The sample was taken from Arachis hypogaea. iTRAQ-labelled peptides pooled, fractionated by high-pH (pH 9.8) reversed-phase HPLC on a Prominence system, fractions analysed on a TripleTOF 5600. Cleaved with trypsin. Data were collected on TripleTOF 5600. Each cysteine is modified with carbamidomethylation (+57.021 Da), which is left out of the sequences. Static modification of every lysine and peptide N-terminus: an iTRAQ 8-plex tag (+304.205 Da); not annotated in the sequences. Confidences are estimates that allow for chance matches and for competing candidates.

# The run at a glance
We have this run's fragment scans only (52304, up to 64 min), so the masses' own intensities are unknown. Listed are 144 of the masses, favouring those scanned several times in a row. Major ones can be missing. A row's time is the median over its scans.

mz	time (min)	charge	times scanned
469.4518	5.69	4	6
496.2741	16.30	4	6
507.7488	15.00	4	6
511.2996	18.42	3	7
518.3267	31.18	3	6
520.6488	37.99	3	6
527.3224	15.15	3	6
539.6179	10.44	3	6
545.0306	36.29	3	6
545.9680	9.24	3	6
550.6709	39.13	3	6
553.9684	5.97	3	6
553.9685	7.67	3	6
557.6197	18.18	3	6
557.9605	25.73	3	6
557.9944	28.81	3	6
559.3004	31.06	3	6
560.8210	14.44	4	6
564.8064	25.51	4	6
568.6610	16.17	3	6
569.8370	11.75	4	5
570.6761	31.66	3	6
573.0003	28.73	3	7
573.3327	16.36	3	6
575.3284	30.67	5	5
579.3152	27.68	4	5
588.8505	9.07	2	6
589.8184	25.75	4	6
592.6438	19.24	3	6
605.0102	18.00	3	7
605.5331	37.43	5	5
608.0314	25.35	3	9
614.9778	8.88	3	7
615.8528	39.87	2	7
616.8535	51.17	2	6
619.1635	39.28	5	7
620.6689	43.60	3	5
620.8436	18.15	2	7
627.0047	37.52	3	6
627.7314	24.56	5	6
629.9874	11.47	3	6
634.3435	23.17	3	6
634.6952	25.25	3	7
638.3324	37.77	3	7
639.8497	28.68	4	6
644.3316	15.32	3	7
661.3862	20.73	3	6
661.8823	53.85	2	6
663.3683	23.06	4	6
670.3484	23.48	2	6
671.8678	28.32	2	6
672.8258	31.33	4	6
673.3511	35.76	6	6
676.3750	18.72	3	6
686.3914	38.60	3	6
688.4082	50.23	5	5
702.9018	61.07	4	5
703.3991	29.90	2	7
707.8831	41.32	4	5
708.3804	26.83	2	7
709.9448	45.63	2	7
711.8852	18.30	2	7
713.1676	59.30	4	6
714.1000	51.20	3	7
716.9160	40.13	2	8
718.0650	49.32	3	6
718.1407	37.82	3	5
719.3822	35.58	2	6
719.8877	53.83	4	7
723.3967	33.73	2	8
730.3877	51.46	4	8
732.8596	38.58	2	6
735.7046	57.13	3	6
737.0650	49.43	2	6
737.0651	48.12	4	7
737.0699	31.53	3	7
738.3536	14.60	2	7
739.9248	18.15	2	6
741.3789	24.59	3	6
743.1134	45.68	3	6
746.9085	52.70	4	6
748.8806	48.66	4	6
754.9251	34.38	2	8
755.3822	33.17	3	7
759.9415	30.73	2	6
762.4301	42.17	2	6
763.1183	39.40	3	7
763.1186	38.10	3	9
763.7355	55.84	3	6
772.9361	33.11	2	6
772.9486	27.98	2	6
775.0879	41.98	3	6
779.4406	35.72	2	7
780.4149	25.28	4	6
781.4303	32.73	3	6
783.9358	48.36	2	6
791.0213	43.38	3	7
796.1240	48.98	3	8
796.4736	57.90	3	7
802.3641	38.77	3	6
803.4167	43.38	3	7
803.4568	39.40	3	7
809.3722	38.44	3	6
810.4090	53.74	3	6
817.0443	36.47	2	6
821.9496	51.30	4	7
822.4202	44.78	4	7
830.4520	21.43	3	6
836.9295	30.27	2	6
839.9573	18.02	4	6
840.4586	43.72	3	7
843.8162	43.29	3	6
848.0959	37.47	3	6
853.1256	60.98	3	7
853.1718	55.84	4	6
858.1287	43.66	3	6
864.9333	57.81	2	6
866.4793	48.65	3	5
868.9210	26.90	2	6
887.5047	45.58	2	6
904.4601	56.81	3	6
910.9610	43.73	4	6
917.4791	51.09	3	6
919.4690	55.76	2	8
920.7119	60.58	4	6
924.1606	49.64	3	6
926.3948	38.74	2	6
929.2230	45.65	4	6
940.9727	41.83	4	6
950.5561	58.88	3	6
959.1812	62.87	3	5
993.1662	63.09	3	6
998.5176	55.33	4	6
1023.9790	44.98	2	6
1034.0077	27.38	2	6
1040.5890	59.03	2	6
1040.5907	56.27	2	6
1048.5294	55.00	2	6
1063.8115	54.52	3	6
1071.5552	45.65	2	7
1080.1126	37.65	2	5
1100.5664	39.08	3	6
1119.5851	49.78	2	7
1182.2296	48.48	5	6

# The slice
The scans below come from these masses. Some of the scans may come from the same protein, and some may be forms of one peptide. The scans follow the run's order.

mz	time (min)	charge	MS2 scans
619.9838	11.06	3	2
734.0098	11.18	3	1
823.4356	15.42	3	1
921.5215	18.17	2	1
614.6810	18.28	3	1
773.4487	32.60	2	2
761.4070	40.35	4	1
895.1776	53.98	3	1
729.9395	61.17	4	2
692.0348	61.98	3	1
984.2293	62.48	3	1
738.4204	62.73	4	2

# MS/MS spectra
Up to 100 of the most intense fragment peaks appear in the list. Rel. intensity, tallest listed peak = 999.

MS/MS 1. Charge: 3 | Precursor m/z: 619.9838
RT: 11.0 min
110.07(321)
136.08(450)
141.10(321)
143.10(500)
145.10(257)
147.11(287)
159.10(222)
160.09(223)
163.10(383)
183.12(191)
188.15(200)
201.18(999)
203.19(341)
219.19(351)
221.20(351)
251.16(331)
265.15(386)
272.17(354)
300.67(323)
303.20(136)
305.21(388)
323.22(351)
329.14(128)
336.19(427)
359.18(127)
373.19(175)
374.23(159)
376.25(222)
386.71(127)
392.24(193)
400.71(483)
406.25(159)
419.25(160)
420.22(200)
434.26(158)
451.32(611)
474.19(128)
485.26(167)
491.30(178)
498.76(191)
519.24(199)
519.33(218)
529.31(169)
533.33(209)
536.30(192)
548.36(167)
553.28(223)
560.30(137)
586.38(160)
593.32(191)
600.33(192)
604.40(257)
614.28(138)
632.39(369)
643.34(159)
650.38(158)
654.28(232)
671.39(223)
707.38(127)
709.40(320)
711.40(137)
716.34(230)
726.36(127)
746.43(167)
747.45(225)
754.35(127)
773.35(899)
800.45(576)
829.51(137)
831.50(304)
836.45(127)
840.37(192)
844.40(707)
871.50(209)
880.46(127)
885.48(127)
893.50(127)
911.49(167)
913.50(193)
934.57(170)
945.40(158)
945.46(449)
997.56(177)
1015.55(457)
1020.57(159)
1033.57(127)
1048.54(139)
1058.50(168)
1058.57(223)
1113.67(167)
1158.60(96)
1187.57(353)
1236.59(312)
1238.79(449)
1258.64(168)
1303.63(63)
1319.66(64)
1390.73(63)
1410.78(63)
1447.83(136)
Fragment annotation: 553.28 y4, 716.34 y5 +Y, 773.35 y6 +G, 844.40 y7 +A, 1187.57 y10 +ELT, 392.24 b1 +S, 529.31 b2 +H, 265.15 b2(2+), 671.39 b4 +AA, 336.19 b4(2+), 400.71 b5(2+) +E, 913.50 b6 +L, 373.19 y3-NH3, 110.07 imm(H), 136.08 imm(Y), 305.21 whole tag
Top candidate: SHAAELTAGYYNTR (0.99)
Protein: Beta-amylase (Ahy_B05g075689, A0A444Z1U4)

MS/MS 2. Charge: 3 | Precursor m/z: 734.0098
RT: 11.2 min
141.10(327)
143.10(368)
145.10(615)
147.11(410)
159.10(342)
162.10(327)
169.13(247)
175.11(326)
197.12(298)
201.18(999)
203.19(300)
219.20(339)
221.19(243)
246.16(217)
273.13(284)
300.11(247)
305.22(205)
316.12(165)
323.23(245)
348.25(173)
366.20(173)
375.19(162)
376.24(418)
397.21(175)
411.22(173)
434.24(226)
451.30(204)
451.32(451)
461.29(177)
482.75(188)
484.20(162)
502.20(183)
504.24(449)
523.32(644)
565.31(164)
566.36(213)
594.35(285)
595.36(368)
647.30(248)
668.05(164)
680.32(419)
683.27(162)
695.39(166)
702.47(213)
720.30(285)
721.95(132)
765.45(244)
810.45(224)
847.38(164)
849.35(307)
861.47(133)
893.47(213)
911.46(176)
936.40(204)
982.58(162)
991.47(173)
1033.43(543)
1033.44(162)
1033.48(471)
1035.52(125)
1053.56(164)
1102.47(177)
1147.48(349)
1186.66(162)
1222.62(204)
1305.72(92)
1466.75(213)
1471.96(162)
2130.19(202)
Fragment annotation: 375.19 y3 +AER, 504.24 y4 +E, 720.30 y6 +TD, 849.35 y7 +E, 936.40 y8 +S, 1033.44 y9 +P, 1147.48 y10 +N, 376.24 b1 +A, 523.32 b2 +F, 594.35 b3 +A, 695.39 b4 +T, 911.46 b6 +DT, 1053.56 b8 +AA, 893.47 b6-H2O, 1035.52 b8-H2O, 348.25 a1, 566.36 a3
Top candidate: AFATDTAANPSETDEAER (0.99)
Protein: Beta-amylase (Ahy_B05g075689, A0A444Z1U4)

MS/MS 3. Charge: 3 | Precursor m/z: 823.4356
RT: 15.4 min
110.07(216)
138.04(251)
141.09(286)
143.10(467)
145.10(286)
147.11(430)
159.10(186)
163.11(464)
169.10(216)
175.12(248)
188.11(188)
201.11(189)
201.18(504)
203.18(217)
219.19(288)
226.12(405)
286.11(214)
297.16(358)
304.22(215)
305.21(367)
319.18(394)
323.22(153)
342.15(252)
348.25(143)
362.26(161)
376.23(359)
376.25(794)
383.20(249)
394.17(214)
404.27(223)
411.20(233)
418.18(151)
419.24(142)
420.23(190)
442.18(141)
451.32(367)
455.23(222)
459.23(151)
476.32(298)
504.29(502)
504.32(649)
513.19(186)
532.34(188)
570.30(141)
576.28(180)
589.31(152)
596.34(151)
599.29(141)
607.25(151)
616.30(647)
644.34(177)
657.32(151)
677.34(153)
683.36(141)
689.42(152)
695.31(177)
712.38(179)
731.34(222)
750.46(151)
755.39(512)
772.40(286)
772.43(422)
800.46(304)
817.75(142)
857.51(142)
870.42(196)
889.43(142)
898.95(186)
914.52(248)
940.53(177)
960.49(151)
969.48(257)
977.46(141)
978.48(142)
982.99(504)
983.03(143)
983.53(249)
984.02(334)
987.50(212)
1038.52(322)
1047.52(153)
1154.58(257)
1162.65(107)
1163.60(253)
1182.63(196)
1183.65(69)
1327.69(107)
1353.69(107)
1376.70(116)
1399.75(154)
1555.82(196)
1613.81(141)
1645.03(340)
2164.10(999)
Fragment annotation: 175.12 y1 +R, 319.18 y3 +GS, 616.30 y6 +PAE, 772.40 y7 +R, 898.95 y17(2+), 982.99 y19(2+) +PA, 376.25 b1 +A, 504.32 b2 +Q, 800.46 b5 +PAQ, 914.52 b6 +N, 599.29 y6-NH3, 755.39 y7-NH3, 870.42 y8-NH3, 969.48 y9-NH3, 1038.52 y20-NH3(2+), 348.25 a1, 817.75 precursor-NH3(3+), 411.20 internal-PAQN, 305.21 whole tag
Top candidate: AQPAQNPAGMVLVDRPAEGSR (0.90)
Protein: Ras-related protein RHN1 (Ahy_A03g011240, A0A445DQ87)

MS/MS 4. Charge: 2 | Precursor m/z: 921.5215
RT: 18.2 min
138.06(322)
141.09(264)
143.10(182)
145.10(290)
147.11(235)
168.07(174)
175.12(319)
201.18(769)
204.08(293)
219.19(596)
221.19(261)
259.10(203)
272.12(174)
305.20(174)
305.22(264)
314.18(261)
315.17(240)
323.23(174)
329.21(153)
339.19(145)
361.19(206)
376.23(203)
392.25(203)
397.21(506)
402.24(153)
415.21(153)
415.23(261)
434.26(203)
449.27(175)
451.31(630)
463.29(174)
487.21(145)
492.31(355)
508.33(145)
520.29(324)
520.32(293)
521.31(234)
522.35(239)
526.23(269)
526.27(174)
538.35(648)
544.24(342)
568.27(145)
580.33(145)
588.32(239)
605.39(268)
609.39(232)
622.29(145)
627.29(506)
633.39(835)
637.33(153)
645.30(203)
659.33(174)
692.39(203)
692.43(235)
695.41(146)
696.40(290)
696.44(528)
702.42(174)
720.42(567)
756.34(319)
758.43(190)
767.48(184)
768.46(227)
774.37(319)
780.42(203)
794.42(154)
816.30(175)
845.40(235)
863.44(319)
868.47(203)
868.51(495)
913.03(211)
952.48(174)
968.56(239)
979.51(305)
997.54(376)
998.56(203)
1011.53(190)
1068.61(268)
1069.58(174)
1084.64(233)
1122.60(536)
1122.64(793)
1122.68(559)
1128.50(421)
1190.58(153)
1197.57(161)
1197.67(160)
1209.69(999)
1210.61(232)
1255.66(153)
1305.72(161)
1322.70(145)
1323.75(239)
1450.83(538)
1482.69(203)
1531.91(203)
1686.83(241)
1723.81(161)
Fragment annotation: 175.12 y1 +R, 402.24 y3 +VQ, 588.32 y5 +GE, 659.33 y6 +A, 758.43 y7 +V, 968.56 y9 +PI, 1122.64 y11 +PG, 1209.69 y12 +S, 1450.83 y15 +GAL, 392.25 b1 +S, 449.27 b2 +G, 520.29 b3 +A, 633.39 b4 +L, 720.42 b5 +S, 1084.64 b9, 1305.72 y13-NH3, 702.42 b5-H2O, 492.31 a3, 605.39 a4, 692.43 a5, 913.03 precursor-NH3(2+), 305.22 whole tag
Top candidate: SGALSPGPIVAGEVQR (0.99)
Protein: histidine--tRNA ligase (Ahy_B06g082561, A0A444YNQ3)

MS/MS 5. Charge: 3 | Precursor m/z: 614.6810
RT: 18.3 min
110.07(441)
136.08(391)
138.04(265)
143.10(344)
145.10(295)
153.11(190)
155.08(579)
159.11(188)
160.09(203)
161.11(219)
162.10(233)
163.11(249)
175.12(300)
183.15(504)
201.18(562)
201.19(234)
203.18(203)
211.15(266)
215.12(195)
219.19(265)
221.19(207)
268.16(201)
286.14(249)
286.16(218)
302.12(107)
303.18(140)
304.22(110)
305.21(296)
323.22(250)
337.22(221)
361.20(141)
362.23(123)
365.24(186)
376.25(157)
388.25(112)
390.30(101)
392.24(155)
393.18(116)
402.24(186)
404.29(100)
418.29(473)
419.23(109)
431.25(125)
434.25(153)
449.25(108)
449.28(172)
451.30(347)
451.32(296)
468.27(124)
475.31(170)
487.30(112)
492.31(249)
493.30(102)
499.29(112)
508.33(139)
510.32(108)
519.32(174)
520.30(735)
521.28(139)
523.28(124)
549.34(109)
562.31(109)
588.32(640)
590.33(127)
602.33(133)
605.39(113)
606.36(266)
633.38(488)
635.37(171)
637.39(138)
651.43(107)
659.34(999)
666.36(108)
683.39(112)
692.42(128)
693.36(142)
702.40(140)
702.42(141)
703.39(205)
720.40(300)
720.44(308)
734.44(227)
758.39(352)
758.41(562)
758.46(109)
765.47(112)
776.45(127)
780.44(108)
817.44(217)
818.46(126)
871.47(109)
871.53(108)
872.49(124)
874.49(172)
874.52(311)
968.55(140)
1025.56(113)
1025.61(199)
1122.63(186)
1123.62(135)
Same neutral mass as scan 4, at another charge and at about the same time. The peaks in common include that scan's b4, y1, y3, y5, y6, y7, y9 and y11.
Fragment annotation: 175.12 y1 +R, 402.24 y3 +VQ, 588.32 y5 +GE, 659.34 y6 +A, 758.41 y7 +V, 968.55 y9 +PI, 1025.56 y10 +G, 1122.63 y11 +P, 520.30 b3 +SGA, 633.38 b4 +L, 874.49 b7 +SPG, 286.16 y2-NH3, 286.14 y5-NH3(2+), 431.25 b2-H2O, 702.42 b5-H2O, 492.31 a3, 605.39 a4, 305.21 whole tag
Top candidate: SGALSPGPIVAGEVQR (0.99)
Protein: histidine--tRNA ligase (Ahy_B06g082561, A0A444YNQ3)

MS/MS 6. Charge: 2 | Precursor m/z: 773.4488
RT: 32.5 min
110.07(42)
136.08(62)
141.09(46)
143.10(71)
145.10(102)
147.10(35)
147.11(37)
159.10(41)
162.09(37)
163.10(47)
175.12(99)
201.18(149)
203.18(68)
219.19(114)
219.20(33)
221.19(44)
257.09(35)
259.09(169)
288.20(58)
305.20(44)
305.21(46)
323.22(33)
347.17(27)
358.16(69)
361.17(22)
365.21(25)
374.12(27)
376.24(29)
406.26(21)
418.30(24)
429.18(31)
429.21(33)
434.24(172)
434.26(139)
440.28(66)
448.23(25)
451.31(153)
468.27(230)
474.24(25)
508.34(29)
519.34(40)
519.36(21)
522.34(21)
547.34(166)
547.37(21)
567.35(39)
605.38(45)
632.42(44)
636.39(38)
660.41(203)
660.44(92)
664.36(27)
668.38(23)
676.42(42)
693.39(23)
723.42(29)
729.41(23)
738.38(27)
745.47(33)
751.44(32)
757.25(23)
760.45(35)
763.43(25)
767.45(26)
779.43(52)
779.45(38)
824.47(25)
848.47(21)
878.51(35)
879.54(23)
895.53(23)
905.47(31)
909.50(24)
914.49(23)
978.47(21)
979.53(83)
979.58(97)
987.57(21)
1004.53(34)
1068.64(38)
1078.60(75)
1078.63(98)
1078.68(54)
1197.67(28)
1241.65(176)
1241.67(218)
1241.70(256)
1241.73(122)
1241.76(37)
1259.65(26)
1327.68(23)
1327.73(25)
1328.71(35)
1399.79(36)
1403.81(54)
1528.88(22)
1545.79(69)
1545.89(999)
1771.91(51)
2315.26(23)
Fragment annotation: 175.12 y1 +R, 288.20 y2 +L, 779.45 y7, 878.51 y8 +V, 1078.63 y10 +VT, 468.27 b1 +Y, 567.35 b2 +V, 668.38 b3 +T, 767.45 b4 +V, 824.47 b5 +G, 895.53 b6 +A, 440.28 a1, 1545.89 precursor, 136.08 imm(Y)
Top candidate: YVTVGAYSLLR (0.90)
Protein: Uncharacterized protein (Ahy_B03g064011, A0A444ZYG1)

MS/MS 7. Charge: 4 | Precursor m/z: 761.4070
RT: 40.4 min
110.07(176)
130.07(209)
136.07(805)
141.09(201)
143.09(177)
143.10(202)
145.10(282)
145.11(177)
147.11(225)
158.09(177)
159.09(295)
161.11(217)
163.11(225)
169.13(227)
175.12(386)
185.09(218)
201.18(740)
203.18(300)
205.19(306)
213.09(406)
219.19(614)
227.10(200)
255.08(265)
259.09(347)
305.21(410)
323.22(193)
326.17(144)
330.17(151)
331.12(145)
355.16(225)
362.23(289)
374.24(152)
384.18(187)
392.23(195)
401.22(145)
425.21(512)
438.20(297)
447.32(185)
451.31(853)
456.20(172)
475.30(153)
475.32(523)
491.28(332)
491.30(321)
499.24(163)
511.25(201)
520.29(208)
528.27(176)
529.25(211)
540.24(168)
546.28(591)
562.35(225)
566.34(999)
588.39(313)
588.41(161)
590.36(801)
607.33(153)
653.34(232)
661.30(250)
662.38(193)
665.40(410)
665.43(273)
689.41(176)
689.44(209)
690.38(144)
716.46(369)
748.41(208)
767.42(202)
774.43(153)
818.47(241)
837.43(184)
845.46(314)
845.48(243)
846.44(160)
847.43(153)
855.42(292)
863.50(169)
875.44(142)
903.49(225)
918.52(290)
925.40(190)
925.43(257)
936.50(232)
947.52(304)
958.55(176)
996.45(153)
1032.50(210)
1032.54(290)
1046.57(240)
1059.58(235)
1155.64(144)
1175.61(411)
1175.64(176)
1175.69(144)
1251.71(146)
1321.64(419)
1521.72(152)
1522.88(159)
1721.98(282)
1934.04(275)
Fragment annotation: 175.12 y1 +R, 546.28 y4 +QWG, 661.30 y5 +D, 925.40 y7 +YT, 996.45 y8 +A, 491.30 b1 +W, 590.36 b2 +V, 818.47 b4 +VE, 947.52 b5 +E, 1721.98 b9, 1934.04 b11 +PD, 1059.58 b13(2+) +LA, 158.09 y1-NH3, 528.27 y4-H2O, 529.25 y4-NH3, 662.38 internal-NKD, 136.07 imm(Y), 159.09 imm(W), 305.21 whole tag
Top candidate: WVVEEINKDPDLAYTDQWGR (0.90)
Protein: a variant or close relative of Beta-amylase (Ahy_B05g075689, A0A444Z1U4)

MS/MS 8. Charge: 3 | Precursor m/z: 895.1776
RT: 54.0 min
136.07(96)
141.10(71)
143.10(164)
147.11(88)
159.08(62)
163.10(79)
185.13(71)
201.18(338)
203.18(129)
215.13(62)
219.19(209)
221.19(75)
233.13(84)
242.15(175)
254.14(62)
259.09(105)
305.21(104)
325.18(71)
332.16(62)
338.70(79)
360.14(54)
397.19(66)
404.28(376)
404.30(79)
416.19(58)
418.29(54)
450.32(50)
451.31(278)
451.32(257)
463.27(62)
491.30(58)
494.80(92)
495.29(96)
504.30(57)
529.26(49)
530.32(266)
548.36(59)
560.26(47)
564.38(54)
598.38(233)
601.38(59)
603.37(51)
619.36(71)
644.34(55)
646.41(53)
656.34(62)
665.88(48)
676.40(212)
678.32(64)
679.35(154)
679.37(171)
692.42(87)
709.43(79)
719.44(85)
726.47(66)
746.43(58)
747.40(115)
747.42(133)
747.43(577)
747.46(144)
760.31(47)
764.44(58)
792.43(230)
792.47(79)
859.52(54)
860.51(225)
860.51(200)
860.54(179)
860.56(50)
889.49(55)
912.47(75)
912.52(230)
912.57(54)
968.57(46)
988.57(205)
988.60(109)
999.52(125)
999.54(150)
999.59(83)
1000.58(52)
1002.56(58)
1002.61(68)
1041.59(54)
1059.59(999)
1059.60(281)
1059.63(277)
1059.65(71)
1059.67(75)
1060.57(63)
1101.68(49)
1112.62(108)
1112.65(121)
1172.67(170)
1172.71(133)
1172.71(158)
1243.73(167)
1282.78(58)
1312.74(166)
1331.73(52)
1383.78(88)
Fragment annotation: 451.32 y1 +K, 598.38 y2 +F, 912.52 y5 +GEQ, 999.54 y6 +S, 1112.62 y7 +L, 404.28 b1 +V, 676.40 b4 +SQG, 747.43 b5 +A, 860.51 b6 +L, 988.57 b7 +Q, 1059.60 b8 +A, 1172.71 b9 +L, 1243.73 b10 +A, 709.43 y3-NH3, 747.42 y12-H2O(2+), 1041.59 b8-H2O, 1312.74 b11-H2O, 1383.78 b12-H2O, 719.44 a5, 889.49 precursor-NH3(3+), 242.15 internal-GAL, 305.21 whole tag
Top candidate: VSQGALQALASAAVLSGEQFK (0.99)
Protein: TOG domain-containing protein (Ahy_B02g059124, A0A445AG87)

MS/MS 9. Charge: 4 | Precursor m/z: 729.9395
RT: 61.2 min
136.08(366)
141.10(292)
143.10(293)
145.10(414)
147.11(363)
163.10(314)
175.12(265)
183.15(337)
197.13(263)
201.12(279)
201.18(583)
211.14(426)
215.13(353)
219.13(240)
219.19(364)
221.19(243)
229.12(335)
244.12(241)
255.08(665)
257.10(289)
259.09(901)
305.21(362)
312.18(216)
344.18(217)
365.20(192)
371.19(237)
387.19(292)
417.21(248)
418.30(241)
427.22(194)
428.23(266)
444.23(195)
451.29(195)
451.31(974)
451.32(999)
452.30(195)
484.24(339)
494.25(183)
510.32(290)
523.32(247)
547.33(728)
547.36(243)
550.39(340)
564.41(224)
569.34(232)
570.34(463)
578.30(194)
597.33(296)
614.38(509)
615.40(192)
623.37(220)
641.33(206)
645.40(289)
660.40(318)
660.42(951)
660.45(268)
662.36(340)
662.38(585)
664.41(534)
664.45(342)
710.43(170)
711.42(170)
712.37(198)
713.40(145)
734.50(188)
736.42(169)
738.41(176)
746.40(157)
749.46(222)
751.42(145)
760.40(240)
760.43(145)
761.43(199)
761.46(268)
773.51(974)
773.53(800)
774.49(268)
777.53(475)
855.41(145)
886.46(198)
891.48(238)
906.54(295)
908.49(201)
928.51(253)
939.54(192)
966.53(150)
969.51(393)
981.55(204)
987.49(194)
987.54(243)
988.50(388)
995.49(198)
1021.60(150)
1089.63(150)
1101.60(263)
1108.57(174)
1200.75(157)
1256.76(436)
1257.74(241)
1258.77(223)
Fragment annotation: 451.32 y1 +K, 550.39 y2 +V, 664.45 y3 +N, 777.53 y4 +I, 774.49 y11(2+), 418.30 b1 +L, 547.33 b2 +E, 660.42 b3 +L, 773.51 b4 +L, 1256.76 b9
Top candidate: LELLPLTDGIITLDSLQINVK (0.90)
Protein: Protein NRT1/ PTR FAMILY 4.6 (Ahy_B03g062621, A0A444ZV86)

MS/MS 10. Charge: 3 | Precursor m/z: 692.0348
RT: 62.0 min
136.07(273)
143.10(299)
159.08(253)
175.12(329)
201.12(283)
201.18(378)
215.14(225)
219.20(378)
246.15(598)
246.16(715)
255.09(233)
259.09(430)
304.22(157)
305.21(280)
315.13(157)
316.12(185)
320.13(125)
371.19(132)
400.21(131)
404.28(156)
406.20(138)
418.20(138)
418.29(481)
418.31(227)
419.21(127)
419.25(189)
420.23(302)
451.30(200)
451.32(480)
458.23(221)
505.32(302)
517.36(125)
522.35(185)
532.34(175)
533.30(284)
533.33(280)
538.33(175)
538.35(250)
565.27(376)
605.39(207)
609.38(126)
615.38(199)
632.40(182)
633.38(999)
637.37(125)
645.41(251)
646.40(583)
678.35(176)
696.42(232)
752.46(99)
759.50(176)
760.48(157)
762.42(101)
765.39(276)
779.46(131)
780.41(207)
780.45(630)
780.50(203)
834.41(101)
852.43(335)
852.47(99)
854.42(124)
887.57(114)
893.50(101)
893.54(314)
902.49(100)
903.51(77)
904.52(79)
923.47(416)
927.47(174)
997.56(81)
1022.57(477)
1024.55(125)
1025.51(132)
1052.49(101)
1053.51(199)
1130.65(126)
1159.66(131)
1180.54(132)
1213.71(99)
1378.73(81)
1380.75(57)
Fragment annotation: 175.12 y1 +R, 565.27 y5, 678.35 y6 +I, 765.39 y7 +S, 852.43 y8 +S, 923.47 y9 +A, 1052.49 y10 +E, 418.29 b1 +L, 505.32 b2 +S, 633.38 b3 +Q, 780.45 b4 +F, 893.54 b5 +L, 1022.57 b6 +E, 834.41 y8-H2O, 418.20 y8-NH3(2+), 615.38 b3-H2O, 1378.73 b10-H2O, 605.39 a3, 752.46 a4
Top candidate: LSQFLEEASSIFGDAR (0.90)
Protein: Tetrapyrrole methylase domain-containing protein (Ahy_A07g034543, A0A445CCI1)

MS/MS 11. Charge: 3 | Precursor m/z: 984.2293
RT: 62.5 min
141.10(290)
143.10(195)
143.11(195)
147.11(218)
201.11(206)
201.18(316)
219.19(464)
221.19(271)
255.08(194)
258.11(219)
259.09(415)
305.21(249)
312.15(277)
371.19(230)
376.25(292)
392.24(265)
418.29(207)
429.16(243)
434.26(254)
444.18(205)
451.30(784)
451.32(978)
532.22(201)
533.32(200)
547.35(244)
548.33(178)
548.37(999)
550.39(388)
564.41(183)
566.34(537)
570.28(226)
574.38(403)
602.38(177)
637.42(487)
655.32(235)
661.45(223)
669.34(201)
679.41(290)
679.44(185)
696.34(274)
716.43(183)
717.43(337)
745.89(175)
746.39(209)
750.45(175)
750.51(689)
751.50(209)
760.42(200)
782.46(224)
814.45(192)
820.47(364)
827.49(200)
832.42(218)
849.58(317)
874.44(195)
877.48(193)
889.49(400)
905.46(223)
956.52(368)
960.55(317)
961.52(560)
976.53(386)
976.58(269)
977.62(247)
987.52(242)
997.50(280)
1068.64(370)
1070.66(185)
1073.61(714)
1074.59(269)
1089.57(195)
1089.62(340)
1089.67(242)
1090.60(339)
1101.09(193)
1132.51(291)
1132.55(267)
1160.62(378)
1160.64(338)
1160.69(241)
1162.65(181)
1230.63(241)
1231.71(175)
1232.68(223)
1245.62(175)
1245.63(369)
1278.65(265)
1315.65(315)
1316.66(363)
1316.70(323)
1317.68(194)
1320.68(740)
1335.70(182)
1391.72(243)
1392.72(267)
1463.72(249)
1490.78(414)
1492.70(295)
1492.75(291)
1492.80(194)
Fragment annotation: 451.32 y1 +K, 550.39 y2 +V, 637.42 y3 +S, 750.51 y4 +L, 849.58 y5 +V, 977.62 y6 +Q, 434.26 b1 +E, 547.35 b2 +L, 820.47 b5 +MAA, 877.48 b6 +G, 976.53 b7 +V, 1320.68 b10 +SQE, 1391.72 b11 +A, 1490.78 b12 +V, 1392.72 b11 13C
Top candidate: ELMAAGVSQEAVQELLQVLSVK (0.99)
Protein: histidine--tRNA ligase (Ahy_B06g082561, A0A444YNQ3)

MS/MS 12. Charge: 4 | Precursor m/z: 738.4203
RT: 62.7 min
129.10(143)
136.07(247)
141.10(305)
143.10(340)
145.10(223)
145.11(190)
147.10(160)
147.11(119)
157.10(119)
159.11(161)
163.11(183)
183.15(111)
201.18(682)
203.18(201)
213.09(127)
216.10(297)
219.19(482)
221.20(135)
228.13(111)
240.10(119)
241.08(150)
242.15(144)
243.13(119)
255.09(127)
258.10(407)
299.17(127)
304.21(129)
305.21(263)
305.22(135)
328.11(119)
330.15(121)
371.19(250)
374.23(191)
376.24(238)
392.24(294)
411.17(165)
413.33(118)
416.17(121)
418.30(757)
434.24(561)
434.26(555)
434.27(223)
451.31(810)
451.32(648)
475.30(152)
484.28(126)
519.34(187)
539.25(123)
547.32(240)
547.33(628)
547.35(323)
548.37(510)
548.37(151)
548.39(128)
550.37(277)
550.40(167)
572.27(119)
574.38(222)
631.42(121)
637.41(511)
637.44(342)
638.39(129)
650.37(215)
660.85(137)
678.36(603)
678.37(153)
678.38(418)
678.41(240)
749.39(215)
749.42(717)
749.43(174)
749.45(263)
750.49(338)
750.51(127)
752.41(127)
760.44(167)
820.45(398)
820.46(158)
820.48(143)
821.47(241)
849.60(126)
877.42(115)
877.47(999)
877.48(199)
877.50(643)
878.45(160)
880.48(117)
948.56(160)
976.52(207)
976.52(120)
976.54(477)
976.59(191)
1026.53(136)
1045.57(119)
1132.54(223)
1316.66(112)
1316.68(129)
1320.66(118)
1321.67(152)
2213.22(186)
Same neutral mass as scan 11, in a different charge state and at about the same time. The peaks in common include that scan's b2, b5, b6, b7, b10, y1, y3 and y4.
Fragment annotation: 451.32 y1 +K, 637.41 y3 +SV, 750.49 y4 +L, 434.26 b1 +E, 547.33 b2 +L, 678.38 b3 +M, 749.42 b4 +A, 820.46 b5 +A, 877.48 b6 +G, 976.54 b7 +V, 1320.66 b10 +SQE, 1045.57 b8-H2O, 519.34 a2, 650.37 a3, 948.56 a7, 228.13 internal-AGV, 484.28 internal-QELL, 1321.67 b10 13C
Top candidate: ELMAAGVSQEAVQELLQVLSVK (0.99)
Protein: histidine--tRNA ligase (Ahy_B06g082561, A0A444YNQ3)

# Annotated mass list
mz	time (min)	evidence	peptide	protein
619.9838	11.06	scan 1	SHAAELTAGYYNTR	Beta-amylase (A0A444Z1U4)
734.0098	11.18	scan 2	AFATDTAANPSETDEAER	Beta-amylase (A0A444Z1U4)
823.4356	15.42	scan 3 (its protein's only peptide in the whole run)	AQPAQNPAGMVLVDRPAEGSR	Ras-related protein RHN1 (A0A445DQ87) (rests on one peptide)
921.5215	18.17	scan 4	SGALSPGPIVAGEVQR	histidine--tRNA ligase (A0A444YNQ3)
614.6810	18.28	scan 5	SGALSPGPIVAGEVQR	histidine--tRNA ligase (A0A444YNQ3)
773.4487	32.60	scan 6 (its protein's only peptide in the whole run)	YVTVGAYSLLR	Uncharacterized protein (A0A444ZYG1) (rests on one peptide)
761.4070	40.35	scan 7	WVVEEINKDPDLAYTDQWGR	a variant or close relative of Beta-amylase (A0A444Z1U4)
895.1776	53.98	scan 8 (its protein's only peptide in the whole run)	VSQGALQALASAAVLSGEQFK	TOG domain-containing protein (A0A445AG87) (rests on one peptide)
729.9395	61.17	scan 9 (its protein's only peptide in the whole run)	LELLPLTDGIITLDSLQINVK	Protein NRT1/ PTR FAMILY 4.6 (A0A444ZV86) (rests on one peptide)
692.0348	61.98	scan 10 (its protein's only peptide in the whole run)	LSQFLEEASSIFGDAR	Tetrapyrrole methylase domain-containing protein (A0A445CCI1) (rests on one peptide)
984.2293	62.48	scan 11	ELMAAGVSQEAVQELLQVLSVK	histidine--tRNA ligase (A0A444YNQ3)
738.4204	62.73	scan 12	ELMAAGVSQEAVQELLQVLSVK	histidine--tRNA ligase (A0A444YNQ3)

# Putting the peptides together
- Scans 1, 2 and 7: 3 peptides of Beta-amylase (Ahy_B05g075689, A0A444Z1U4) or of its close relatives.
- Scans 4, 5, 11 and 12: 2 peptides of histidine--tRNA ligase (Ahy_B06g082561, A0A444YNQ3). These scans cover residues 70-85 and 287-308 of its 492 residues.